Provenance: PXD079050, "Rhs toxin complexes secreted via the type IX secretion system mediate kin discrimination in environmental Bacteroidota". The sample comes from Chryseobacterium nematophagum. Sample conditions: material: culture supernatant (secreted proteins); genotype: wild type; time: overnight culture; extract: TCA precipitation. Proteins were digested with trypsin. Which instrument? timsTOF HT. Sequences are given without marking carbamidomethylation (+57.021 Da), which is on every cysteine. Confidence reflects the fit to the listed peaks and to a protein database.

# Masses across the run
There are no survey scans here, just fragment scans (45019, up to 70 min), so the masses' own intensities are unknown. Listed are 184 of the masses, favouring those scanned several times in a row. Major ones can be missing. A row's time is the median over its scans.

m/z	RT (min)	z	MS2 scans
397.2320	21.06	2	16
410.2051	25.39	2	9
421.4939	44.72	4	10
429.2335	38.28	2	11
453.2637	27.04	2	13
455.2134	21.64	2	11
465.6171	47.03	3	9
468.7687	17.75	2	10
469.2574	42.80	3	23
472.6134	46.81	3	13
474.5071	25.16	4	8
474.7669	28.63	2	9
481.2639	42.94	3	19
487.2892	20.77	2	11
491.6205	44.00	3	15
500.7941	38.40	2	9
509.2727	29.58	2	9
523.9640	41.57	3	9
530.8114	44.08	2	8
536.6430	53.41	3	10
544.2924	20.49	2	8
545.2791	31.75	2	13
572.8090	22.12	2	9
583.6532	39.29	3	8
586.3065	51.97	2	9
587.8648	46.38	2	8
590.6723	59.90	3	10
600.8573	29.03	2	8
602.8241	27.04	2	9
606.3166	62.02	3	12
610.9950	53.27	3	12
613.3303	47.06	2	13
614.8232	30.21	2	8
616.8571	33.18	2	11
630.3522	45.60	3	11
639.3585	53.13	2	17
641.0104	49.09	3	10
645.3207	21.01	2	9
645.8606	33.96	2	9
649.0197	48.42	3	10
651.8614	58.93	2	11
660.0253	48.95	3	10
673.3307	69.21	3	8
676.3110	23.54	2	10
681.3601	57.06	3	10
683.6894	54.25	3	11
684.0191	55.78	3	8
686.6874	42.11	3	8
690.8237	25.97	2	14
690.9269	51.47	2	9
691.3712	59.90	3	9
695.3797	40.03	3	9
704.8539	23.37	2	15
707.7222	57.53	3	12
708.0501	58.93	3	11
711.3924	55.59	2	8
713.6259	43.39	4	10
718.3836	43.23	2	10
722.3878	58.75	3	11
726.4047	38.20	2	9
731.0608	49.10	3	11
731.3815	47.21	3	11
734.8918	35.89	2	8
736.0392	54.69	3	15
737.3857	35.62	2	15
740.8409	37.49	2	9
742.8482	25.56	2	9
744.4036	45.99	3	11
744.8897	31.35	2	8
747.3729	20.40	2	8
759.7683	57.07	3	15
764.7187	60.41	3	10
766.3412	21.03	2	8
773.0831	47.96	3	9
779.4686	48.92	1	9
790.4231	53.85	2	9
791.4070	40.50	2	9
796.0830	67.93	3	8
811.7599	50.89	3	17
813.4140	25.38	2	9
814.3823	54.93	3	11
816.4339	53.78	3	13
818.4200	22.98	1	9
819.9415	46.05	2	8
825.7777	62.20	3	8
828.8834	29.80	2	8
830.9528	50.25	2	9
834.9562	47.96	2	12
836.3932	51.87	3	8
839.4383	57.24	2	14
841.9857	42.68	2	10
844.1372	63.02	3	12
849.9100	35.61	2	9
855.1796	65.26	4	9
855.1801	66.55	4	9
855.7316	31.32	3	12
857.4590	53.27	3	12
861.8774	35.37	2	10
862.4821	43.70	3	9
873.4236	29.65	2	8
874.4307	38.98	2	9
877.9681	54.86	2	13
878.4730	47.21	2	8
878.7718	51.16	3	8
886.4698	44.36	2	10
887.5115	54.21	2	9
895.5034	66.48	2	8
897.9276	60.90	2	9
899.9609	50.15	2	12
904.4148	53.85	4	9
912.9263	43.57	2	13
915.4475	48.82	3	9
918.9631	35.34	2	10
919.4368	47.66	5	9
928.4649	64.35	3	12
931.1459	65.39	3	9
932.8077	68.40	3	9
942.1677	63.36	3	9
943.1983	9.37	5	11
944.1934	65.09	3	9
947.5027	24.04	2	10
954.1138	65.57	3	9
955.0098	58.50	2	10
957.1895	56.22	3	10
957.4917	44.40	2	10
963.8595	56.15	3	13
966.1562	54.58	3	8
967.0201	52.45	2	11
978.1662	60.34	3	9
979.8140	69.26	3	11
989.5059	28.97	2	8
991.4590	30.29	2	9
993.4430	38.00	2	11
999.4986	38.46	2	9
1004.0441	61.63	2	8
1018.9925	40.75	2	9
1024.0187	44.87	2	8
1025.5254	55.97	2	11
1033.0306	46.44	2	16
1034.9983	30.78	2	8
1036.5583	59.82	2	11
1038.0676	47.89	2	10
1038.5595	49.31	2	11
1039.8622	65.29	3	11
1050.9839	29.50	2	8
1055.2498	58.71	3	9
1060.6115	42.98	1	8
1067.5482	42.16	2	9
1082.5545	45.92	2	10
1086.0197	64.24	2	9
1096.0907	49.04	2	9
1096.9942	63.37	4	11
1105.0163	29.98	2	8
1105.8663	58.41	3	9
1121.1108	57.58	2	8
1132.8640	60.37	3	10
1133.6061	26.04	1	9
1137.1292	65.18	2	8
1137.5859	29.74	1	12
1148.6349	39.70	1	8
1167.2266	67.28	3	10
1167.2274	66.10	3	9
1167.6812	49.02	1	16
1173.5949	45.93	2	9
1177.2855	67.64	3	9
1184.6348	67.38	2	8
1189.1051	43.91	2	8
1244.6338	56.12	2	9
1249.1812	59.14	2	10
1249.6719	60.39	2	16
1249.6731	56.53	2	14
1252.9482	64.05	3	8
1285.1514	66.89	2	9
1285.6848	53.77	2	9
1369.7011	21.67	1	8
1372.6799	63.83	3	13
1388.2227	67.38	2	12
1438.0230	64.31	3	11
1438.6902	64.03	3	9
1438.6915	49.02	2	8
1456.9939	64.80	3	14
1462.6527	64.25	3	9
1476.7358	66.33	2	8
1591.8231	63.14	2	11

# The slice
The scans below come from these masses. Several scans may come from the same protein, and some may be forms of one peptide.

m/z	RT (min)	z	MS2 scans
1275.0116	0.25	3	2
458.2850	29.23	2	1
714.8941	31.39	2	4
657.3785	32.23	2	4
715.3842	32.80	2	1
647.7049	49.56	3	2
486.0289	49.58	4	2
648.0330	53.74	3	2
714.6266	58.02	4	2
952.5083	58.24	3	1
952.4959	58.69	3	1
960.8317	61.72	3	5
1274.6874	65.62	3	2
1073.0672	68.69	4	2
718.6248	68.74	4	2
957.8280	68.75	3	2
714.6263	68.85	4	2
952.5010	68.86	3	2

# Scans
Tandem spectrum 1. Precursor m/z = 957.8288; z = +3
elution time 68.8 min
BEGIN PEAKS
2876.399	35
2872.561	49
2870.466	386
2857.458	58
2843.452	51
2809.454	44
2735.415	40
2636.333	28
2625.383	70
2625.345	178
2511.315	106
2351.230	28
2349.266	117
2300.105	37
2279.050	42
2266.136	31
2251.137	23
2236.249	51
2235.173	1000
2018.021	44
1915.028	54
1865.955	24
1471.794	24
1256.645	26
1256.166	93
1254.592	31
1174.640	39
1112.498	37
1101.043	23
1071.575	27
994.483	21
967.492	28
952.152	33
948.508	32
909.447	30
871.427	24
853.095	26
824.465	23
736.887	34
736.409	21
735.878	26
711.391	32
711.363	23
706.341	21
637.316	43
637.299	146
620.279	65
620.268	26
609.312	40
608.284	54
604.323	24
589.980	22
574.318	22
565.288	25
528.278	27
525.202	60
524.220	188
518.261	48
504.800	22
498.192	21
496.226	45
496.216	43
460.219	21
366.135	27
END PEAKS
Call: M[Oxidation]VNYIPIEGMVSQ[Deamidated]NVLNKIHNIQ[Deamidated]AK, less likely; alternatively M[Oxidation]VNYIPIEGMVSQ[Deamidated]NVLNKIHN[Deamidated]IQAK, less likely; alternatively M[Oxidation]VNYIPIEGMVSQN[Deamidated]VLNKIHNIQ[Deamidated]AK, less likely; alternatively M[Oxidation]VNYIPIEGMVSQNVLN[Deamidated]KIHNIQ[Deamidated]AK, less likely
Same sequence; the site is what is uncertain.
Fragment annotation (first sequence):
574.318  y(5)
711.391  y(6)
824.465  y(7)
948.508  y(17)^2
2235.173  y(20)
1174.640  y(21)^2
2511.315  y(22)
1256.166  y(22)^2
2625.383  y(23)
524.220  b(4)
637.299  b(5)
460.219  b(4)-64
620.279  b(5)-17
2636.333  b(23)-18
496.226  a(4)
609.312  a(5)
952.152  precursor-17^3

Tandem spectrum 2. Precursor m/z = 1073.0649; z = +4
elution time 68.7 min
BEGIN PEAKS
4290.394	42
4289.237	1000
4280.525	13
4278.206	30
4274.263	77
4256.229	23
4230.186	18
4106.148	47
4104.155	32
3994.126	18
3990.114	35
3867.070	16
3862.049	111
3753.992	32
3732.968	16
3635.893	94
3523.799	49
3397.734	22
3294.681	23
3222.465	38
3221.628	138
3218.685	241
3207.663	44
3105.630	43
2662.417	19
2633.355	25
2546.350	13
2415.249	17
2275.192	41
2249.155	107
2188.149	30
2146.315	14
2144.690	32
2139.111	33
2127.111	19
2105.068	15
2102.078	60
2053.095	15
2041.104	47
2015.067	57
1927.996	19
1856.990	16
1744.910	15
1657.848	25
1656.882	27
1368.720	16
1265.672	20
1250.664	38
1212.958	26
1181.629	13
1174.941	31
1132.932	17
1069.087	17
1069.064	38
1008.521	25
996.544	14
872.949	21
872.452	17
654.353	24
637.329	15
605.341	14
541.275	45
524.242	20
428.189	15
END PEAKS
Call: ANNQIILQTSTPKLEEFIFSGTISGIYDPNGKAPVNINGK, highly likely
Fragment annotation:
1656.882  y(16)
872.452  y(17)^2
1856.990  y(18)
2015.067  y(20)
2102.078  y(21)
2249.155  y(22)
1181.629  y(23)^2
3105.630  y(29)
1174.941  y(33)^3
3635.893  y(34)
3862.049  y(36)
3990.114  y(37)
4104.155  y(38)
1368.720  y(38)^3
428.189  b(4)
541.275  b(5)
654.353  b(6)
996.544  b(9)
1927.996  b(17)
2041.104  b(18)
2188.149  b(19)
2275.192  b(20)
2546.350  b(23)
2633.355  b(24)
524.242  b(5)-17
637.329  b(6)-17
2415.249  b(22)-18
4289.237  precursor
872.949  y(17)^2+i

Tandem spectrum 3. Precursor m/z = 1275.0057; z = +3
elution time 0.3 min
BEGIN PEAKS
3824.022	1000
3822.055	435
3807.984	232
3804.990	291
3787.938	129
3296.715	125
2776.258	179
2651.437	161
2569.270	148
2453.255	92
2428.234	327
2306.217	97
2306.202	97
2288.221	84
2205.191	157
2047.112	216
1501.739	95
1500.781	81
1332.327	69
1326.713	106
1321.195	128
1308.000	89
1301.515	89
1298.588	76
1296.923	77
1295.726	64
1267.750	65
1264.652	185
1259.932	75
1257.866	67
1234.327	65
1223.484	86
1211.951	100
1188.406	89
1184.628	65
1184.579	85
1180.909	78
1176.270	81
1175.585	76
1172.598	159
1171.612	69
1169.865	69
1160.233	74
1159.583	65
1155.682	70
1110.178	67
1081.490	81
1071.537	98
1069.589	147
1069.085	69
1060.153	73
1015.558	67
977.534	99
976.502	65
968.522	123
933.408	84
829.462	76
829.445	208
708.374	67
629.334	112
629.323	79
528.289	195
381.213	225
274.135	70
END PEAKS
Call: TIGNITLQQNVIVLNDQ[Deamidated]SIASVSQITNQSLTFAYK, less likely; alternatively TIGNITLQQNVIVLN[Deamidated]DQSIASVSQITNQSLTFAYK, less likely; alternatively TIGNITLQQNVIVLNDQSIASVSQ[Deamidated]ITNQSLTFAYK, less likely; alternatively TIGNITLQQNVIVLNDQSIASVSQITNQSLTFAYK at M+1, less likely
Fragment annotation (first sequence):
381.213  y(3)
528.289  y(4)
629.334  y(5)
829.445  y(7)
1071.537  y(9)
1172.598  y(10)
1500.781  y(13)
1264.652  y(23)^2
1321.195  y(24)^2
1184.628  y(32)^3
1295.726  b(12)
2651.437  b(25)
2306.217  b(22)-17
1267.750  a(12)

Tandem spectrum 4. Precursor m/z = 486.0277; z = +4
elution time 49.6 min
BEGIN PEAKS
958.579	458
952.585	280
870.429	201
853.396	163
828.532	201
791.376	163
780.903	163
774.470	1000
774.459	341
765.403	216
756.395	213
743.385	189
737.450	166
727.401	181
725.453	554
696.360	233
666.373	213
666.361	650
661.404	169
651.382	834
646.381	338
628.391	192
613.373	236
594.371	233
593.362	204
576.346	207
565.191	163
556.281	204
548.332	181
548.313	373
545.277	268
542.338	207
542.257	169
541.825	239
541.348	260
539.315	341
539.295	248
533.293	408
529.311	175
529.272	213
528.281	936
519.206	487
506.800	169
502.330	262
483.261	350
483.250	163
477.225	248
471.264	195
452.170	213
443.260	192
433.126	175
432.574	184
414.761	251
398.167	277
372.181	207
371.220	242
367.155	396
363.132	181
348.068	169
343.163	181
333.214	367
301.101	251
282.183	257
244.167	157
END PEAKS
Call: IKGDNIDNILAKIEAVSK, almost certain
Fragment annotation:
333.214  y(3)
533.293  y(5)
646.381  y(6)
774.470  y(7)
958.579  y(9)
593.362  y(11)^2
548.313  y(15)^3
528.281  b(5)
756.395  b(7)
870.429  b(8)
432.574  b(12)^3
282.183  b(3)-17
853.396  b(8)-17
483.261  b(9)-18^2
343.163  internal DNI

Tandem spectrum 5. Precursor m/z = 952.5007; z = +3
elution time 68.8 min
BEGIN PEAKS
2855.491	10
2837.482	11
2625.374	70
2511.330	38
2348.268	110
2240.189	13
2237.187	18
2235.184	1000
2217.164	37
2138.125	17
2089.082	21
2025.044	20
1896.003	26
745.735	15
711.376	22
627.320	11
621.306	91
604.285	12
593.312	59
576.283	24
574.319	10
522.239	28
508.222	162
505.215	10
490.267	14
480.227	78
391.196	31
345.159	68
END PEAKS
Call: MVNYIPIEGMVSQ[Deamidated]NVLNKIHNIQ[Deamidated]AK, less likely; alternatively MVNYIPIEGMVSQ[Deamidated]NVLNKIHN[Deamidated]IQAK, less likely; alternatively MVNYIPIEGMVSQN[Deamidated]VLNKIHNIQ[Deamidated]AK, less likely; alternatively MVNYIPIEGMVSQNVLN[Deamidated]KIHNIQ[Deamidated]AK, less likely
Same sequence; the site is what is uncertain.
Fragment annotation (first sequence):
574.319  y(5)
711.376  y(6)
1896.003  y(17)
2025.044  y(18)
2138.125  y(19)
2235.184  y(20)
2348.268  y(21)
2511.330  y(22)
2625.374  y(23)
345.159  b(3)
508.222  b(4)
621.306  b(5)
2217.164  y(20)-18
604.285  b(5)-17
480.227  a(4)
593.312  a(5)
2855.491  precursor
391.196  internal NYI
490.267  internal VNYI
627.320  internal PIEGMV

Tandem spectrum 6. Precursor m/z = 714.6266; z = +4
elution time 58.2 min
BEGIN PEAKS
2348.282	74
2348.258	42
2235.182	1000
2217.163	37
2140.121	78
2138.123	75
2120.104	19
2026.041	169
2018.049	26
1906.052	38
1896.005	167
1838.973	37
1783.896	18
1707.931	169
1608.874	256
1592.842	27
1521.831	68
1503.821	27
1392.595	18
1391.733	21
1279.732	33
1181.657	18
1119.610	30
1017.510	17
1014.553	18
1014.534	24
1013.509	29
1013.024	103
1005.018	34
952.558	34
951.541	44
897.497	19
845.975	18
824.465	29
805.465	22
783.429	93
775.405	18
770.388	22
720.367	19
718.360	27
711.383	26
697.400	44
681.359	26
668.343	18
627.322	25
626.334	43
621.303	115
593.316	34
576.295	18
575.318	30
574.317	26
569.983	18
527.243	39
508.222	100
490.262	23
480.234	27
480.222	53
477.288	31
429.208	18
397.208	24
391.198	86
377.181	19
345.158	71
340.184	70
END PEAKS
Call: MVNYIPIEGMVSQNVLN[Deamidated]KIHNIQ[Deamidated]AK, about even; alternatively MVNYIPIEGMVSQNVLN[Deamidated]KIHN[Deamidated]IQAK, less likely; alternatively MVNYIPIEGMVSQN[Deamidated]VLNKIHNIQ[Deamidated]AK, less likely; alternatively MVNYIPIEGMVSQN[Deamidated]VLNKIHN[Deamidated]IQAK, less likely
Same sequence; the site is what is uncertain.
Fragment annotation (first sequence):
574.317  y(5)
711.383  y(6)
824.465  y(7)
952.558  y(8)
1279.732  y(11)
697.400  y(12)^2
1521.831  y(13)
1608.874  y(14)
1707.931  y(15)
569.983  y(15)^3
1838.973  y(16)
1896.005  y(17)
1013.024  y(18)^2
2138.123  y(19)
2235.182  y(20)
2348.258  y(21)
783.429  y(21)^3
345.158  b(3)
508.222  b(4)
621.303  b(5)
718.360  b(6)
1017.510  b(9)
2120.104  y(19)-18
2217.163  y(20)-18
340.184  internal PIE
377.181  internal VNY
391.198  internal NYI
397.208  internal PIEG
429.208  internal VSQN
490.262  internal VNYI

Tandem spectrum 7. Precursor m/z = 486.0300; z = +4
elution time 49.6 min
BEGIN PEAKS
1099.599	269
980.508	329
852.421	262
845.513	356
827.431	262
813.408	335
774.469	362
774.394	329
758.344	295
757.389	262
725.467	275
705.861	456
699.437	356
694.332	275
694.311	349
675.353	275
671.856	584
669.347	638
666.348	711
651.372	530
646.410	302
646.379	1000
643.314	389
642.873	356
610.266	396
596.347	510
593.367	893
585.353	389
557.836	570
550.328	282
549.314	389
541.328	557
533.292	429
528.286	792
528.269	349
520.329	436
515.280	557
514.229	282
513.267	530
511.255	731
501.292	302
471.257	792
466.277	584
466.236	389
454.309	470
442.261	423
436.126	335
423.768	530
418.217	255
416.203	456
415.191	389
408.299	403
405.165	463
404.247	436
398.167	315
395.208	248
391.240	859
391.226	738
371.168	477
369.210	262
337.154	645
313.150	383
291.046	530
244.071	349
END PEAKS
Same precursor as scan 4 and at about the same time. Shared peaks include that scan's b(5), y(5), y(6), y(7) and y(11)^2.
Call: IKGDNIDNILAKIEAVSK, highly likely
Fragment annotation:
404.247  y(4)
533.292  y(5)
646.379  y(6)
774.469  y(7)
845.513  y(8)
593.367  y(11)^2
528.286  b(5)
515.280  y(5)-18
511.255  b(5)-17
852.421  b(8)-18

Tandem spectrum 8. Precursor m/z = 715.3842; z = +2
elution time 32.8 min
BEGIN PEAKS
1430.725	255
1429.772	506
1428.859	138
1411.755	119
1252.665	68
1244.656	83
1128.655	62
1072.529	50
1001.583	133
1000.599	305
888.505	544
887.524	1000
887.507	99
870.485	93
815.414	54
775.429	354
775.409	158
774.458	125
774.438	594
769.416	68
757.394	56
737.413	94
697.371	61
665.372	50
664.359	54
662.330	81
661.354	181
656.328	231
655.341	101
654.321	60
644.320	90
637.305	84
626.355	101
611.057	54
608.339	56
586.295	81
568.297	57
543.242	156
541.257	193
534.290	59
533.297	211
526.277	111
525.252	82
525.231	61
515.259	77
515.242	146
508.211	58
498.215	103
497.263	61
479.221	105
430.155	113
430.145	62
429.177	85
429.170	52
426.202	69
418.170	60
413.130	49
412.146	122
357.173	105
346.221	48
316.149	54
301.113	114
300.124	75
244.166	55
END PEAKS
Call: AN[Deamidated]NQ[Deamidated]IILQTSTPK, about even; alternatively ANN[Deamidated]Q[Deamidated]IILQTSTPK, less likely; alternatively AN[Deamidated]N[Deamidated]QIILQTSTPK, less likely
Same sequence; the site is what is uncertain.
Fragment annotation (first sequence):
244.166  y(2)
533.297  y(5)
661.354  y(6)
774.438  y(7)
887.524  y(8)
1000.599  y(9)
301.113  b(3)
430.155  b(4)
543.242  b(5)
656.328  b(6)
769.416  b(7)
644.320  y(6)-17
870.485  y(8)-17
412.146  b(4)-18
413.130  b(4)-17
525.231  b(5)-18

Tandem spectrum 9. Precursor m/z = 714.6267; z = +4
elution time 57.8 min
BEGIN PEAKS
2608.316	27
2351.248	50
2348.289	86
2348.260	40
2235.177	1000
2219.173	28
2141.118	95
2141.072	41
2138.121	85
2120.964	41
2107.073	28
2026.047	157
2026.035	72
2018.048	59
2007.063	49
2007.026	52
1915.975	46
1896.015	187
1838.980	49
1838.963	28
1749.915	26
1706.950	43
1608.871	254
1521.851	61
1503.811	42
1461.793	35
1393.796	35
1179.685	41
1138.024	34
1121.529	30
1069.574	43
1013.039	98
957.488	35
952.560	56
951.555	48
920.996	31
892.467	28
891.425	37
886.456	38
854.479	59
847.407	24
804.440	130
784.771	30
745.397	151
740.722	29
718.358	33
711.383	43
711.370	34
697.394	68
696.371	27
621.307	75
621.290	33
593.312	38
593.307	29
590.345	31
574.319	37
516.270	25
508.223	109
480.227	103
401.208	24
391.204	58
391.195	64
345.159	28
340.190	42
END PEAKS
Call: MVNYIPIEGMVSQN[Deamidated]VLNKIHNIQ[Deamidated]AK, about even; alternatively MVNYIPIEGMVSQN[Deamidated]VLNKIHN[Deamidated]IQAK, about even
Same sequence; the site is what is uncertain.
Fragment annotation (first sequence):
574.319  y(5)
711.383  y(6)
952.560  y(8)
1179.685  y(10)
590.345  y(10)^2
1393.796  y(12)
697.394  y(12)^2
1521.851  y(13)
1608.871  y(14)
854.479  y(15)^2
1838.980  y(16)
1896.015  y(17)
1013.039  y(18)^2
2138.121  y(19)
1069.574  y(19)^2
2235.177  y(20)
2348.260  y(21)
345.159  b(3)
508.223  b(4)
621.307  b(5)
718.358  b(6)
2007.026  y(18)-18
2608.316  y(23)-17
480.227  a(4)
593.312  a(5)
391.195  internal NYI

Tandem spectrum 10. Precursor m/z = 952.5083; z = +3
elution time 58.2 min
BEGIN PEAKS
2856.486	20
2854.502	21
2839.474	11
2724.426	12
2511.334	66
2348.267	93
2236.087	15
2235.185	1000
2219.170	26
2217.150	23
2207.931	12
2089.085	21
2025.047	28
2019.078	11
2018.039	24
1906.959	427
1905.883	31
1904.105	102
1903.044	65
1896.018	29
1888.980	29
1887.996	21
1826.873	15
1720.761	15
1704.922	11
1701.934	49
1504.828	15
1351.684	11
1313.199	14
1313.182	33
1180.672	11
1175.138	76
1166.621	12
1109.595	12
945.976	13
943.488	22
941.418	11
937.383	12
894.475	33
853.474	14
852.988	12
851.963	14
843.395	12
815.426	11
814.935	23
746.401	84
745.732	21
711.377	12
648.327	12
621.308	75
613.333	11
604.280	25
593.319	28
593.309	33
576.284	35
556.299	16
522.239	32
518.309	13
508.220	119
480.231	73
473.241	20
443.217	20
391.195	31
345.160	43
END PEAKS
Call: MVNYIPIEGMVSQNVLN[Deamidated]KIHNIQ[Deamidated]AK, about even; alternatively MVNYIPIEGMVSQNVLN[Deamidated]KIHN[Deamidated]IQAK, less likely
Same sequence; the site is what is uncertain.
Fragment annotation (first sequence):
711.377  y(6)
1180.672  y(10)
1896.018  y(17)
2025.047  y(18)
2235.185  y(20)
2348.267  y(21)
2511.334  y(22)
1313.182  y(23)^2
2724.426  y(24)
345.160  b(3)
508.220  b(4)
621.308  b(5)
604.280  b(5)-17
480.231  a(4)
593.309  a(5)
391.195  internal NYI

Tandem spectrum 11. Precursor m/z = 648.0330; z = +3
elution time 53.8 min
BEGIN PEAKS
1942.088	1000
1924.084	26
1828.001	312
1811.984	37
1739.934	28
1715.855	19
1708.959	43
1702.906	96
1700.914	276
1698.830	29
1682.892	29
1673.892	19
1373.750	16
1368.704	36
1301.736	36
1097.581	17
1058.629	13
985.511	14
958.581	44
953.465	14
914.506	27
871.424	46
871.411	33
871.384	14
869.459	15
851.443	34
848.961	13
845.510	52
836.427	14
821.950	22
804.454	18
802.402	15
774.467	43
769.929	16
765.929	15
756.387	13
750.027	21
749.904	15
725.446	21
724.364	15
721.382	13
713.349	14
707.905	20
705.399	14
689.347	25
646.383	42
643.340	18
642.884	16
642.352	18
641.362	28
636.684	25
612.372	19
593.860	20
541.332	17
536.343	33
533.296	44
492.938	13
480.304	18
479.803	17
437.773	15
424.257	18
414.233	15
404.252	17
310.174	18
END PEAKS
Compared with scan 7, this peptide measures about 0.99 Da heavier. The peaks in common include scan 7's y(4), y(5), y(6), y(7) and y(8). Shifted by that mass, divided by the ion's charge: that scan's y(11)^2 to 593.860.
Call: IKGDNIDN[Deamidated]ILAKIEAVSK, almost certain
Fragment annotation:
404.252  y(4)
533.296  y(5)
646.383  y(6)
774.467  y(7)
845.510  y(8)
958.581  y(9)
479.803  y(9)^2
536.343  y(10)^2
593.860  y(11)^2
1301.736  y(12)
707.905  y(13)^2
1700.914  y(16)
414.233  b(4)
641.362  b(6)
756.387  b(7)
871.411  b(8)
1097.581  b(10)
705.399  b(13)^2
769.929  b(14)^2
1708.959  b(16)
1682.892  y(16)-18
1811.984  y(17)-17
642.352  precursor-17^3
1942.088  precursor
480.304  y(9)^2+i

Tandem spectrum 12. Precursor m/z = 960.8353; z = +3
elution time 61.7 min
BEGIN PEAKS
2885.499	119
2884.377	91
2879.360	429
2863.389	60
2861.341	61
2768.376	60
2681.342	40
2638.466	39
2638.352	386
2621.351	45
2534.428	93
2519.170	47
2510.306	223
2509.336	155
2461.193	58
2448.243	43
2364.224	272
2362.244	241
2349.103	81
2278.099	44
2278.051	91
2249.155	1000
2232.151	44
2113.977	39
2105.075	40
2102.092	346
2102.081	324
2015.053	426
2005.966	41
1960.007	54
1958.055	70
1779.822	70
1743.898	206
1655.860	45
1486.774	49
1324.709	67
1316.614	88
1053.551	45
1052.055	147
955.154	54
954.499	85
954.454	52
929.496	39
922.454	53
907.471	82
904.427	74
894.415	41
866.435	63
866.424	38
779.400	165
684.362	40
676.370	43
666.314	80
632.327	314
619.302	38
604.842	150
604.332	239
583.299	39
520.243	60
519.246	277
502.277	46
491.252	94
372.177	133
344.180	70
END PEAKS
Relative to scan 2, this peptide measures about 1408.75 Da lighter. Shared peaks include that scan's y(20), y(21) and y(22). Moved by the same mass: scan 2's b(17) to 519.246 (b(4) here), b(19) to 779.400 (b(6) here), b(20) to 866.435 (b(7) here).
Call: LEEFIFSGTISGIYDPNGKAPVNINGK, highly likely
Fragment annotation:
604.842  y(12)^2
1486.774  y(14)
1743.898  y(17)
1958.055  y(19)
2015.053  y(20)
2102.092  y(21)
2249.155  y(22)
2362.244  y(23)
2509.336  y(24)
2638.352  y(25)
372.177  b(3)
519.246  b(4)
632.327  b(5)
779.400  b(6)
866.435  b(7)
2232.151  y(22)-17
2621.351  y(25)-17
344.180  a(3)
491.252  a(4)
604.332  a(5)
955.154  precursor-17^3

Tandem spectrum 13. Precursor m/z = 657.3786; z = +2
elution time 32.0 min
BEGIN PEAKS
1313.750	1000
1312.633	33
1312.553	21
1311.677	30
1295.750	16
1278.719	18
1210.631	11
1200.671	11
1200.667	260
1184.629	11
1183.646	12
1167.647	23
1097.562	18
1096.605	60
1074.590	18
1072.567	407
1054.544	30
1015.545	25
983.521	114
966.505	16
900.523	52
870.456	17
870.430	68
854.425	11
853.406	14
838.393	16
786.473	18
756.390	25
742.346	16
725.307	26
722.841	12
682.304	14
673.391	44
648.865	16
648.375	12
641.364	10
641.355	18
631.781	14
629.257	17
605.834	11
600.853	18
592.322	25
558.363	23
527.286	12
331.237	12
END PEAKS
Compared with scan 4, the neutral mass is about 627.34 Da lighter. Shared peaks include that scan's b(7) and b(8). Moved by the same mass: scan 4's y(9) to 331.237 (y(3) here).
Call: IKGDNIDNILAK, almost certain
Fragment annotation:
331.237  y(3)
558.363  y(5)
673.391  y(6)
786.473  y(7)
900.523  y(8)
1015.545  y(9)
1072.567  y(10)
1200.667  y(11)
641.364  b(6)
756.390  b(7)
870.430  b(8)
983.521  b(9)
1096.605  b(10)
1167.647  b(11)
1054.544  y(10)-18
1183.646  y(11)-17
592.322  y(11)-17^2
853.406  b(8)-17
966.505  b(9)-17
648.375  precursor-18^2
648.865  precursor-17^2
1313.750  precursor

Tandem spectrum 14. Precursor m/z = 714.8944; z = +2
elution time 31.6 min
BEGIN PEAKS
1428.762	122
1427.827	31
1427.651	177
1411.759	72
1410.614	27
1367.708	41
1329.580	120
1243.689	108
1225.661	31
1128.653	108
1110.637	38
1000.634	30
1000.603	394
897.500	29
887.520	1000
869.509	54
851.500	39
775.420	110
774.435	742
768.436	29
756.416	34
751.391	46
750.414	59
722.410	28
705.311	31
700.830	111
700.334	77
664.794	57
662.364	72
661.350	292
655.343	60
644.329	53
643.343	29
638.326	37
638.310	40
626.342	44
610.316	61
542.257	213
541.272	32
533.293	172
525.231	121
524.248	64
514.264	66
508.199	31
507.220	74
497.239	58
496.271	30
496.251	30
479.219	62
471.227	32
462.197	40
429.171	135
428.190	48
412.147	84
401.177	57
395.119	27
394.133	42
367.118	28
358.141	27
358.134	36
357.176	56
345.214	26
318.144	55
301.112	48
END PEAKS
Call: ANN[Deamidated]QIILQTSTPK, more likely than not; alternatively AN[Deamidated]NQIILQTSTPK, less likely
Same sequence; the site is what is uncertain.
Fragment annotation (first sequence):
345.214  y(3)
533.293  y(5)
661.350  y(6)
774.435  y(7)
887.520  y(8)
1000.603  y(9)
1128.653  y(10)
1243.689  y(11)
301.112  b(3)
429.171  b(4)
542.257  b(5)
655.343  b(6)
643.343  y(6)-18
644.329  y(6)-17
756.416  y(7)-18
869.509  y(8)-18
412.147  b(4)-17
524.248  b(5)-18
525.231  b(5)-17
638.310  b(6)-17
750.414  b(7)-18
751.391  b(7)-17
401.177  a(4)
514.264  a(5)
1428.762  precursor
357.176  internal N[Deamidated]QI
358.134  internal NN[Deamidated]Q

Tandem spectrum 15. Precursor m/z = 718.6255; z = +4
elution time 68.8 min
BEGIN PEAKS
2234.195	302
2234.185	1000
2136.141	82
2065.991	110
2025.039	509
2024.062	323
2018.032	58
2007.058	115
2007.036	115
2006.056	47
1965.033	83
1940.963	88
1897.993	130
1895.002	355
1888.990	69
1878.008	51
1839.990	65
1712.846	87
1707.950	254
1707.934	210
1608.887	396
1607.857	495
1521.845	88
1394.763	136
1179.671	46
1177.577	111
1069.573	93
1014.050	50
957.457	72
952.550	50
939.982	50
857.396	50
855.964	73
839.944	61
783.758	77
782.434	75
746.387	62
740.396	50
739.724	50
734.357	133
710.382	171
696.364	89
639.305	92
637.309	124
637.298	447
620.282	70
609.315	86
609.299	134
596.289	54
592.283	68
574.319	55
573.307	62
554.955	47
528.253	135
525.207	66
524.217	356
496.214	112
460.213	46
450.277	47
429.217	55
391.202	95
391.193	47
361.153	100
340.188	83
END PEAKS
Call: M[Oxidation]VNYIPIEGMVSQ[Deamidated]NVLNKIHNIQ[Deamidated]AK, less likely; alternatively M[Oxidation]VNYIPIEGMVSQ[Deamidated]NVLNKIHN[Deamidated]IQAK, less likely; alternatively M[Oxidation]VNYIPIEGMVSQN[Deamidated]VLNKIHNIQ[Deamidated]AK, less likely; alternatively M[Oxidation]VNYIPIEGMVSQN[Deamidated]VLNKIHN[Deamidated]IQAK, less likely
Same sequence; the site is what is uncertain.
Fragment annotation (first sequence):
574.319  y(5)
952.550  y(8)
1179.671  y(10)
1521.845  y(13)
1608.887  y(14)
1707.934  y(15)
2025.039  y(18)
1069.573  y(19)^2
361.153  b(3)
524.217  b(4)
637.298  b(5)
734.357  b(6)
1878.008  y(17)-18
939.982  y(17)-17^2
2007.036  y(18)-18
620.282  b(5)-17
340.188  internal PIE

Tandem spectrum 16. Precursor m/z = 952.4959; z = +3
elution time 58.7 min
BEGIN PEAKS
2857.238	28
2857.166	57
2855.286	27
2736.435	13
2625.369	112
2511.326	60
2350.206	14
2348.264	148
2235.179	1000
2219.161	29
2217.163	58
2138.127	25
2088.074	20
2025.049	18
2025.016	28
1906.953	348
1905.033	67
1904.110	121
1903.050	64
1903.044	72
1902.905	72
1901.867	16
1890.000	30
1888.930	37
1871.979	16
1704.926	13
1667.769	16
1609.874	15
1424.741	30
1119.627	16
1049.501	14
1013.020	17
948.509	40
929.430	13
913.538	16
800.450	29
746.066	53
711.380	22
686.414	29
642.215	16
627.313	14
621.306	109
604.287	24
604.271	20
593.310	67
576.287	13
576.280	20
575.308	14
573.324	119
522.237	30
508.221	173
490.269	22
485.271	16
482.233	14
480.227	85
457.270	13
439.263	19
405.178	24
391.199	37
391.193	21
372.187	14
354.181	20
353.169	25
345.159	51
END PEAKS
Call: MVNYIPIEGMVSQ[Deamidated]NVLNKIHNIQ[Deamidated]AK, less likely; alternatively MVNYIPIEGMVSQ[Deamidated]NVLNKIHN[Deamidated]IQAK, less likely; alternatively MVNYIPIEGMVSQN[Deamidated]VLNKIHNIQ[Deamidated]AK, less likely; alternatively MVNYIPIEGMVSQNVLN[Deamidated]KIHNIQ[Deamidated]AK, less likely
Same sequence; the site is what is uncertain.
Fragment annotation (first sequence):
711.380  y(6)
948.509  y(17)^2
2025.049  y(18)
1013.020  y(18)^2
2138.127  y(19)
2235.179  y(20)
2348.264  y(21)
2511.326  y(22)
2625.369  y(23)
345.159  b(3)
508.221  b(4)
621.306  b(5)
2217.163  y(20)-18
480.227  a(4)
593.310  a(5)
391.199  internal NYI
490.269  internal VNYI
627.313  internal PIEGMV

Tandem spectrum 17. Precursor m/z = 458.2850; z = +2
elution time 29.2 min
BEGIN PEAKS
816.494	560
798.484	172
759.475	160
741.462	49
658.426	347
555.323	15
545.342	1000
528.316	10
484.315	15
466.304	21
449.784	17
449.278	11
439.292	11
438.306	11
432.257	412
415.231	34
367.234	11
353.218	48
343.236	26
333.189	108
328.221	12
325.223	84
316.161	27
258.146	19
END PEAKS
Call: VGTIIVGTR, almost certain
Fragment annotation:
333.189  y(3)
432.257  y(4)
545.342  y(5)
658.426  y(6)
759.475  y(7)
816.494  y(8)
258.146  b(3)
484.315  b(5)
316.161  y(3)-17
415.231  y(4)-17
528.316  y(5)-17
798.484  y(8)-18
353.218  b(4)-18
466.304  b(5)-18
449.278  precursor-18^2
328.221  internal TII

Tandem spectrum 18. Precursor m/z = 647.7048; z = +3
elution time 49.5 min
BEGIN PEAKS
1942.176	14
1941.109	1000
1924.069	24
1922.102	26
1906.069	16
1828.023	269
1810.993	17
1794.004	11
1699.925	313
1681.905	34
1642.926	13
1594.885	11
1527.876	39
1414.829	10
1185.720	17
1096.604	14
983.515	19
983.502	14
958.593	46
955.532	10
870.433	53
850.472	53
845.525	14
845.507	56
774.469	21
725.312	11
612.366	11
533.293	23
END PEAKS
The same neutral mass as scan 7, in a different charge state and at about the same time. Shared peaks include scan 7's y(5), y(7) and y(8).
Call: IKGDNIDNILAKIEAVSK, almost certain
Fragment annotation:
533.293  y(5)
774.469  y(7)
845.507  y(8)
958.593  y(9)
1185.720  y(11)
1527.876  y(14)
1699.925  y(16)
850.472  y(16)^2
1828.023  y(17)
870.433  b(8)
983.515  b(9)
1096.604  b(10)
1681.905  y(16)-18
1810.993  y(17)-17
1941.109  precursor

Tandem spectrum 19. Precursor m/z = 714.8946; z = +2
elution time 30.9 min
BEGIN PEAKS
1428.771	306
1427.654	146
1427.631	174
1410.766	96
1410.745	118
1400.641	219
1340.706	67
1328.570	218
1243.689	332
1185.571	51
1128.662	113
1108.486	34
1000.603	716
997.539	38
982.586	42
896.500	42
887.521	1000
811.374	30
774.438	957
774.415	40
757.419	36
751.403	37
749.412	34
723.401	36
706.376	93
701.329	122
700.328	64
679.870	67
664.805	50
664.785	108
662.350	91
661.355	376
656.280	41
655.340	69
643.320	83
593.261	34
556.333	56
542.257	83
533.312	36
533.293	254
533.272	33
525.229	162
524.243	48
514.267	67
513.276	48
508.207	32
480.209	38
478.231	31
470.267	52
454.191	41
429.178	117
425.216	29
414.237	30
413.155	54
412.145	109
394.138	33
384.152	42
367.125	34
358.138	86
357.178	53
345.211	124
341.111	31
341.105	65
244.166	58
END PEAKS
Call: ANN[Deamidated]QIILQTSTPK, highly likely; alternatively AN[Deamidated]NQIILQTSTPK, less likely
Same sequence; the site is what is uncertain.
Fragment annotation (first sequence):
244.166  y(2)
345.211  y(3)
533.293  y(5)
661.355  y(6)
774.438  y(7)
887.521  y(8)
1000.603  y(9)
1128.662  y(10)
1243.689  y(11)
429.178  b(4)
542.257  b(5)
655.340  b(6)
997.539  b(9)
414.237  y(4)-18
757.419  y(7)-17
982.586  y(9)-18
1340.706  y(12)-17
412.145  b(4)-17
524.243  b(5)-18
525.229  b(5)-17
751.403  b(7)-17
706.376  precursor-17^2
1428.771  precursor
357.178  internal N[Deamidated]QI
358.138  internal NN[Deamidated]Q

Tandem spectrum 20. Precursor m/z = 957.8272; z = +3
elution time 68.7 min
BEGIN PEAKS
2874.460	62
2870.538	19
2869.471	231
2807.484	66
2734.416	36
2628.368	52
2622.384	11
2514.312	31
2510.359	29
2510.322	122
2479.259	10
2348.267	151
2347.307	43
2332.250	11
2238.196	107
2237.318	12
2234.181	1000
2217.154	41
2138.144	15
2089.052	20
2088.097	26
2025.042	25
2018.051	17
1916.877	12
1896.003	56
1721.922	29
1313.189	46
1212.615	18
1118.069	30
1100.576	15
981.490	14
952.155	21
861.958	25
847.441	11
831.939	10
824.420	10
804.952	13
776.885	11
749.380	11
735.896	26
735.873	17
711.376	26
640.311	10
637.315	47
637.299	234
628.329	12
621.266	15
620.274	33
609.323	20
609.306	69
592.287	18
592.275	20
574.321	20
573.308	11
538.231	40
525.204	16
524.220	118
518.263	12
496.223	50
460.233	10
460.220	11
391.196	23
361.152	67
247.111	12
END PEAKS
Call: M[Oxidation]VNYIPIEGMVSQ[Deamidated]NVLNKIHNIQ[Deamidated]AK, less likely; alternatively M[Oxidation]VNYIPIEGMVSQ[Deamidated]NVLNKIHN[Deamidated]IQAK, less likely; alternatively M[Oxidation]VNYIPIEGMVSQN[Deamidated]VLNKIHNIQ[Deamidated]AK, less likely; alternatively M[Oxidation]VNYIPIEGMVSQNVLN[Deamidated]KIHNIQ[Deamidated]AK, less likely
Same sequence; the site is what is uncertain.
Fragment annotation (first sequence):
574.321  y(5)
711.376  y(6)
1896.003  y(17)
2025.042  y(18)
2138.144  y(19)
2348.267  y(21)
1313.189  y(23)^2
247.111  b(2)
361.152  b(3)
524.220  b(4)
637.299  b(5)
847.441  b(7)
2217.154  y(20)-18
460.220  b(4)-64
573.308  b(5)-64
620.274  b(5)-17
2234.181  b(20)-64
496.223  a(4)
609.306  a(5)
952.155  precursor-17^3
391.196  internal NYI

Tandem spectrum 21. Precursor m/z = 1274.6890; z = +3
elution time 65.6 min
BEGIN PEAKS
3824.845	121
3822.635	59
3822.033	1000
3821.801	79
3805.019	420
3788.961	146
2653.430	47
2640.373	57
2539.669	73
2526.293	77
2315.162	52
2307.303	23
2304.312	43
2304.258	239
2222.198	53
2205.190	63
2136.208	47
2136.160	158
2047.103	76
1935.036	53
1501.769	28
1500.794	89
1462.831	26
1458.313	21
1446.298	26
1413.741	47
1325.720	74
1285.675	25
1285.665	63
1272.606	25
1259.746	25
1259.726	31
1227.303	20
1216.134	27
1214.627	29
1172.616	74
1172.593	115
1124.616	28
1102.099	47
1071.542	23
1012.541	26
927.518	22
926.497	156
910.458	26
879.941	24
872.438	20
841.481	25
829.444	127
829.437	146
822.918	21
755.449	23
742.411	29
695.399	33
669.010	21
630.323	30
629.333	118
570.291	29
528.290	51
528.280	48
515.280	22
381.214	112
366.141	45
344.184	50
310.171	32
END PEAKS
Call: TIGNITLQQNVIVLNDQSIASVSQITNQSLTFAYK, highly likely
Fragment annotation:
310.171  y(2)
381.214  y(3)
528.280  y(4)
629.333  y(5)
742.411  y(6)
829.444  y(7)
1071.542  y(9)
1172.593  y(10)
1285.675  y(11)
1413.741  y(12)
1500.794  y(13)
2315.162  y(21)
1214.627  y(22)^2
2640.373  y(24)
841.481  b(8)
2136.160  b(20)
695.399  b(7)-18
1935.036  b(18)-17
2047.103  b(19)-18
2205.190  b(21)-18
2304.258  b(22)-18
3822.033  precursor

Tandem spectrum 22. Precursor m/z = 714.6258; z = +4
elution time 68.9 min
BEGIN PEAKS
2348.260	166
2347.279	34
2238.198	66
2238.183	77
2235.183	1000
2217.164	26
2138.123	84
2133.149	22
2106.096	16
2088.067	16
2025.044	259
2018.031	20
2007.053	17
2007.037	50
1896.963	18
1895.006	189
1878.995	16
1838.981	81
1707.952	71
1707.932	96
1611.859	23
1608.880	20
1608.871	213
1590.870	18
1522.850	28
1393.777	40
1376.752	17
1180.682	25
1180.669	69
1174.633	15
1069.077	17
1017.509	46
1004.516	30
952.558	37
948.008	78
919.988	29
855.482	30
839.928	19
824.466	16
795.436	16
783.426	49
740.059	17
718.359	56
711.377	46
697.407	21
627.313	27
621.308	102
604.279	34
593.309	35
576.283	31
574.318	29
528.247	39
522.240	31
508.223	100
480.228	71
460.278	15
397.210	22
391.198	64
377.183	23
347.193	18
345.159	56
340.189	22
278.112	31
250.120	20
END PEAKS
Call: MVNYIPIEGMVSQNVLN[Deamidated]KIHNIQ[Deamidated]AK, highly likely
Fragment annotation:
347.193  y(3)
460.278  y(4)
574.318  y(5)
711.377  y(6)
824.466  y(7)
952.558  y(8)
1180.669  y(10)
1393.777  y(12)
1608.871  y(14)
1707.932  y(15)
1838.981  y(16)
919.988  y(16)^2
2025.044  y(18)
2138.123  y(19)
2235.183  y(20)
2348.260  y(21)
1174.633  y(21)^2
783.426  y(21)^3
345.159  b(3)
508.223  b(4)
621.308  b(5)
718.359  b(6)
1017.509  b(9)
1376.752  y(12)-17
1590.870  y(14)-18
1878.995  y(17)-17
2007.037  y(18)-18
1004.516  y(18)-17^2
2217.164  y(20)-18
604.279  b(5)-17
480.228  a(4)
593.309  a(5)
250.120  internal NY-28
278.112  internal NY
340.189  internal PIE
377.183  internal VNY
391.198  internal NYI
397.210  internal PIEG
528.247  internal PIEGM
627.313  internal PIEGMV

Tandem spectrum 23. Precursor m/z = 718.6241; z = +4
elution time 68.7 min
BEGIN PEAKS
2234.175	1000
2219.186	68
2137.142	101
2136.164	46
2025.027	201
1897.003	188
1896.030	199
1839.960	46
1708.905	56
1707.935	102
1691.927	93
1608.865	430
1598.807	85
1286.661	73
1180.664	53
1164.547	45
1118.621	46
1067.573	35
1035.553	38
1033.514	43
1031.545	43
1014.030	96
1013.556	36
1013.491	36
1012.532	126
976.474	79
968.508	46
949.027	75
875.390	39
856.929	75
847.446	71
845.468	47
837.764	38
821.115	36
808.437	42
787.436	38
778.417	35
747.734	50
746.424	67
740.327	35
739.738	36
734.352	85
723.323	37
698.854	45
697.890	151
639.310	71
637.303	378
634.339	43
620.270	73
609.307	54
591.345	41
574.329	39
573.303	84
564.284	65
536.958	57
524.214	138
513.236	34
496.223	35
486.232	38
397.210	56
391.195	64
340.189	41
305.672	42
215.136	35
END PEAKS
Call: M[Oxidation]VNYIPIEGMVSQNVLNKIHN[Deamidated]IQ[Deamidated]AK, less likely; alternatively M[Oxidation]VNYIPIEGMVSQNVLN[Deamidated]KIHNIQ[Deamidated]AK, less likely; alternatively M[Oxidation]VNYIPIEGMVSQNVLN[Deamidated]KIHN[Deamidated]IQAK, less likely
Same sequence; the site is what is uncertain.
Fragment annotation (first sequence):
1067.573  y(9)
1180.664  y(10)
1608.865  y(14)
536.958  y(14)^3
1707.935  y(15)
1896.030  y(17)
2025.027  y(18)
837.764  y(22)^3
524.214  b(4)
637.303  b(5)
734.352  b(6)
847.446  b(7)
976.474  b(8)
1033.514  b(9)
1164.547  b(10)
845.468  y(15)-18^2
573.303  b(5)-64
620.270  b(5)-17
496.223  a(4)
609.307  a(5)
391.195  internal NYI
397.210  internal PIEG

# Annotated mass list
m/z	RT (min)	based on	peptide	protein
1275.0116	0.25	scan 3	TIGNITLQQNVIVLNDQ[Deamidated]SIASVSQITNQSLTFAYK (only a guess)	DUF4403 family protein (A0A3M7LI18), if the peptide is right
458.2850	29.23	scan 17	VGTIIVGTR	DUF4403 family protein (A0A3M7LI18)
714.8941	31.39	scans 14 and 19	ANN[Deamidated]QIILQTSTPK (site uncertain)	DUF4403 family protein (A0A3M7LI18)
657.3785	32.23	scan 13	IKGDNIDNILAK	DUF4403 family protein (A0A3M7LI18)
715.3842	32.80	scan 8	AN[Deamidated]NQ[Deamidated]IILQTSTPK (site uncertain)	DUF4403 family protein (A0A3M7LI18)
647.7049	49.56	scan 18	IKGDNIDNILAKIEAVSK	DUF4403 family protein (A0A3M7LI18)
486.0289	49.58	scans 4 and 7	IKGDNIDNILAKIEAVSK	DUF4403 family protein (A0A3M7LI18)
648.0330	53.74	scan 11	IKGDNIDN[Deamidated]ILAKIEAVSK	DUF4403 family protein (A0A3M7LI18)
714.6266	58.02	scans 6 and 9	MVNYIPIEGMVSQN[Deamidated]VLNKIHNIQ[Deamidated]AK (site uncertain)	a variant or close relative of DUF4403 family protein (A0A3M7LI18)
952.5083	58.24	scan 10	MVNYIPIEGMVSQNVLN[Deamidated]KIHNIQ[Deamidated]AK (only a guess)	a variant or close relative of DUF4403 family protein (A0A3M7LI18), if the peptide is right
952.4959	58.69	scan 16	MVNYIPIEGMVSQ[Deamidated]NVLNKIHNIQ[Deamidated]AK (only a guess)	a variant or close relative of DUF4403 family protein (A0A3M7LI18), if the peptide is right
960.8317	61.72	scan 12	LEEFIFSGTISGIYDPNGKAPVNINGK	DUF4403 family protein (A0A3M7LI18)
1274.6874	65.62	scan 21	TIGNITLQQNVIVLNDQSIASVSQITNQSLTFAYK	DUF4403 family protein (A0A3M7LI18)
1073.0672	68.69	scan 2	ANNQIILQTSTPKLEEFIFSGTISGIYDPNGKAPVNINGK	DUF4403 family protein (A0A3M7LI18)
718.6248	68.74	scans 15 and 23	M[Oxidation]VNYIPIEGMVSQNVLNKIHN[Deamidated]IQ[Deamidated]AK (site uncertain)	a variant or close relative of DUF4403 family protein (A0A3M7LI18)
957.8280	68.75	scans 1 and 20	M[Oxidation]VNYIPIEGMVSQ[Deamidated]NVLNKIHNIQ[Deamidated]AK (only a guess)	a variant or close relative of DUF4403 family protein (A0A3M7LI18), if the peptide is right
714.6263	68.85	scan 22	MVNYIPIEGMVSQNVLN[Deamidated]KIHNIQ[Deamidated]AK	a variant or close relative of DUF4403 family protein (A0A3M7LI18)
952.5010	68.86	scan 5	MVNYIPIEGMVSQ[Deamidated]NVLNKIHNIQ[Deamidated]AK (only a guess)	a variant or close relative of DUF4403 family protein (A0A3M7LI18), if the peptide is right

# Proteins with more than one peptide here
- Scans 2, 4, 6, 7, 8, 9, 11, 12, 13, 14, 17, 18, 19, 21, 22 and 23: 8 peptides of DUF4403 family protein (D1632_02545, A0A3M7LI18) or of its close relatives. Scans 1, 3, 5, 10, 15, 16 and 20 may belong here too.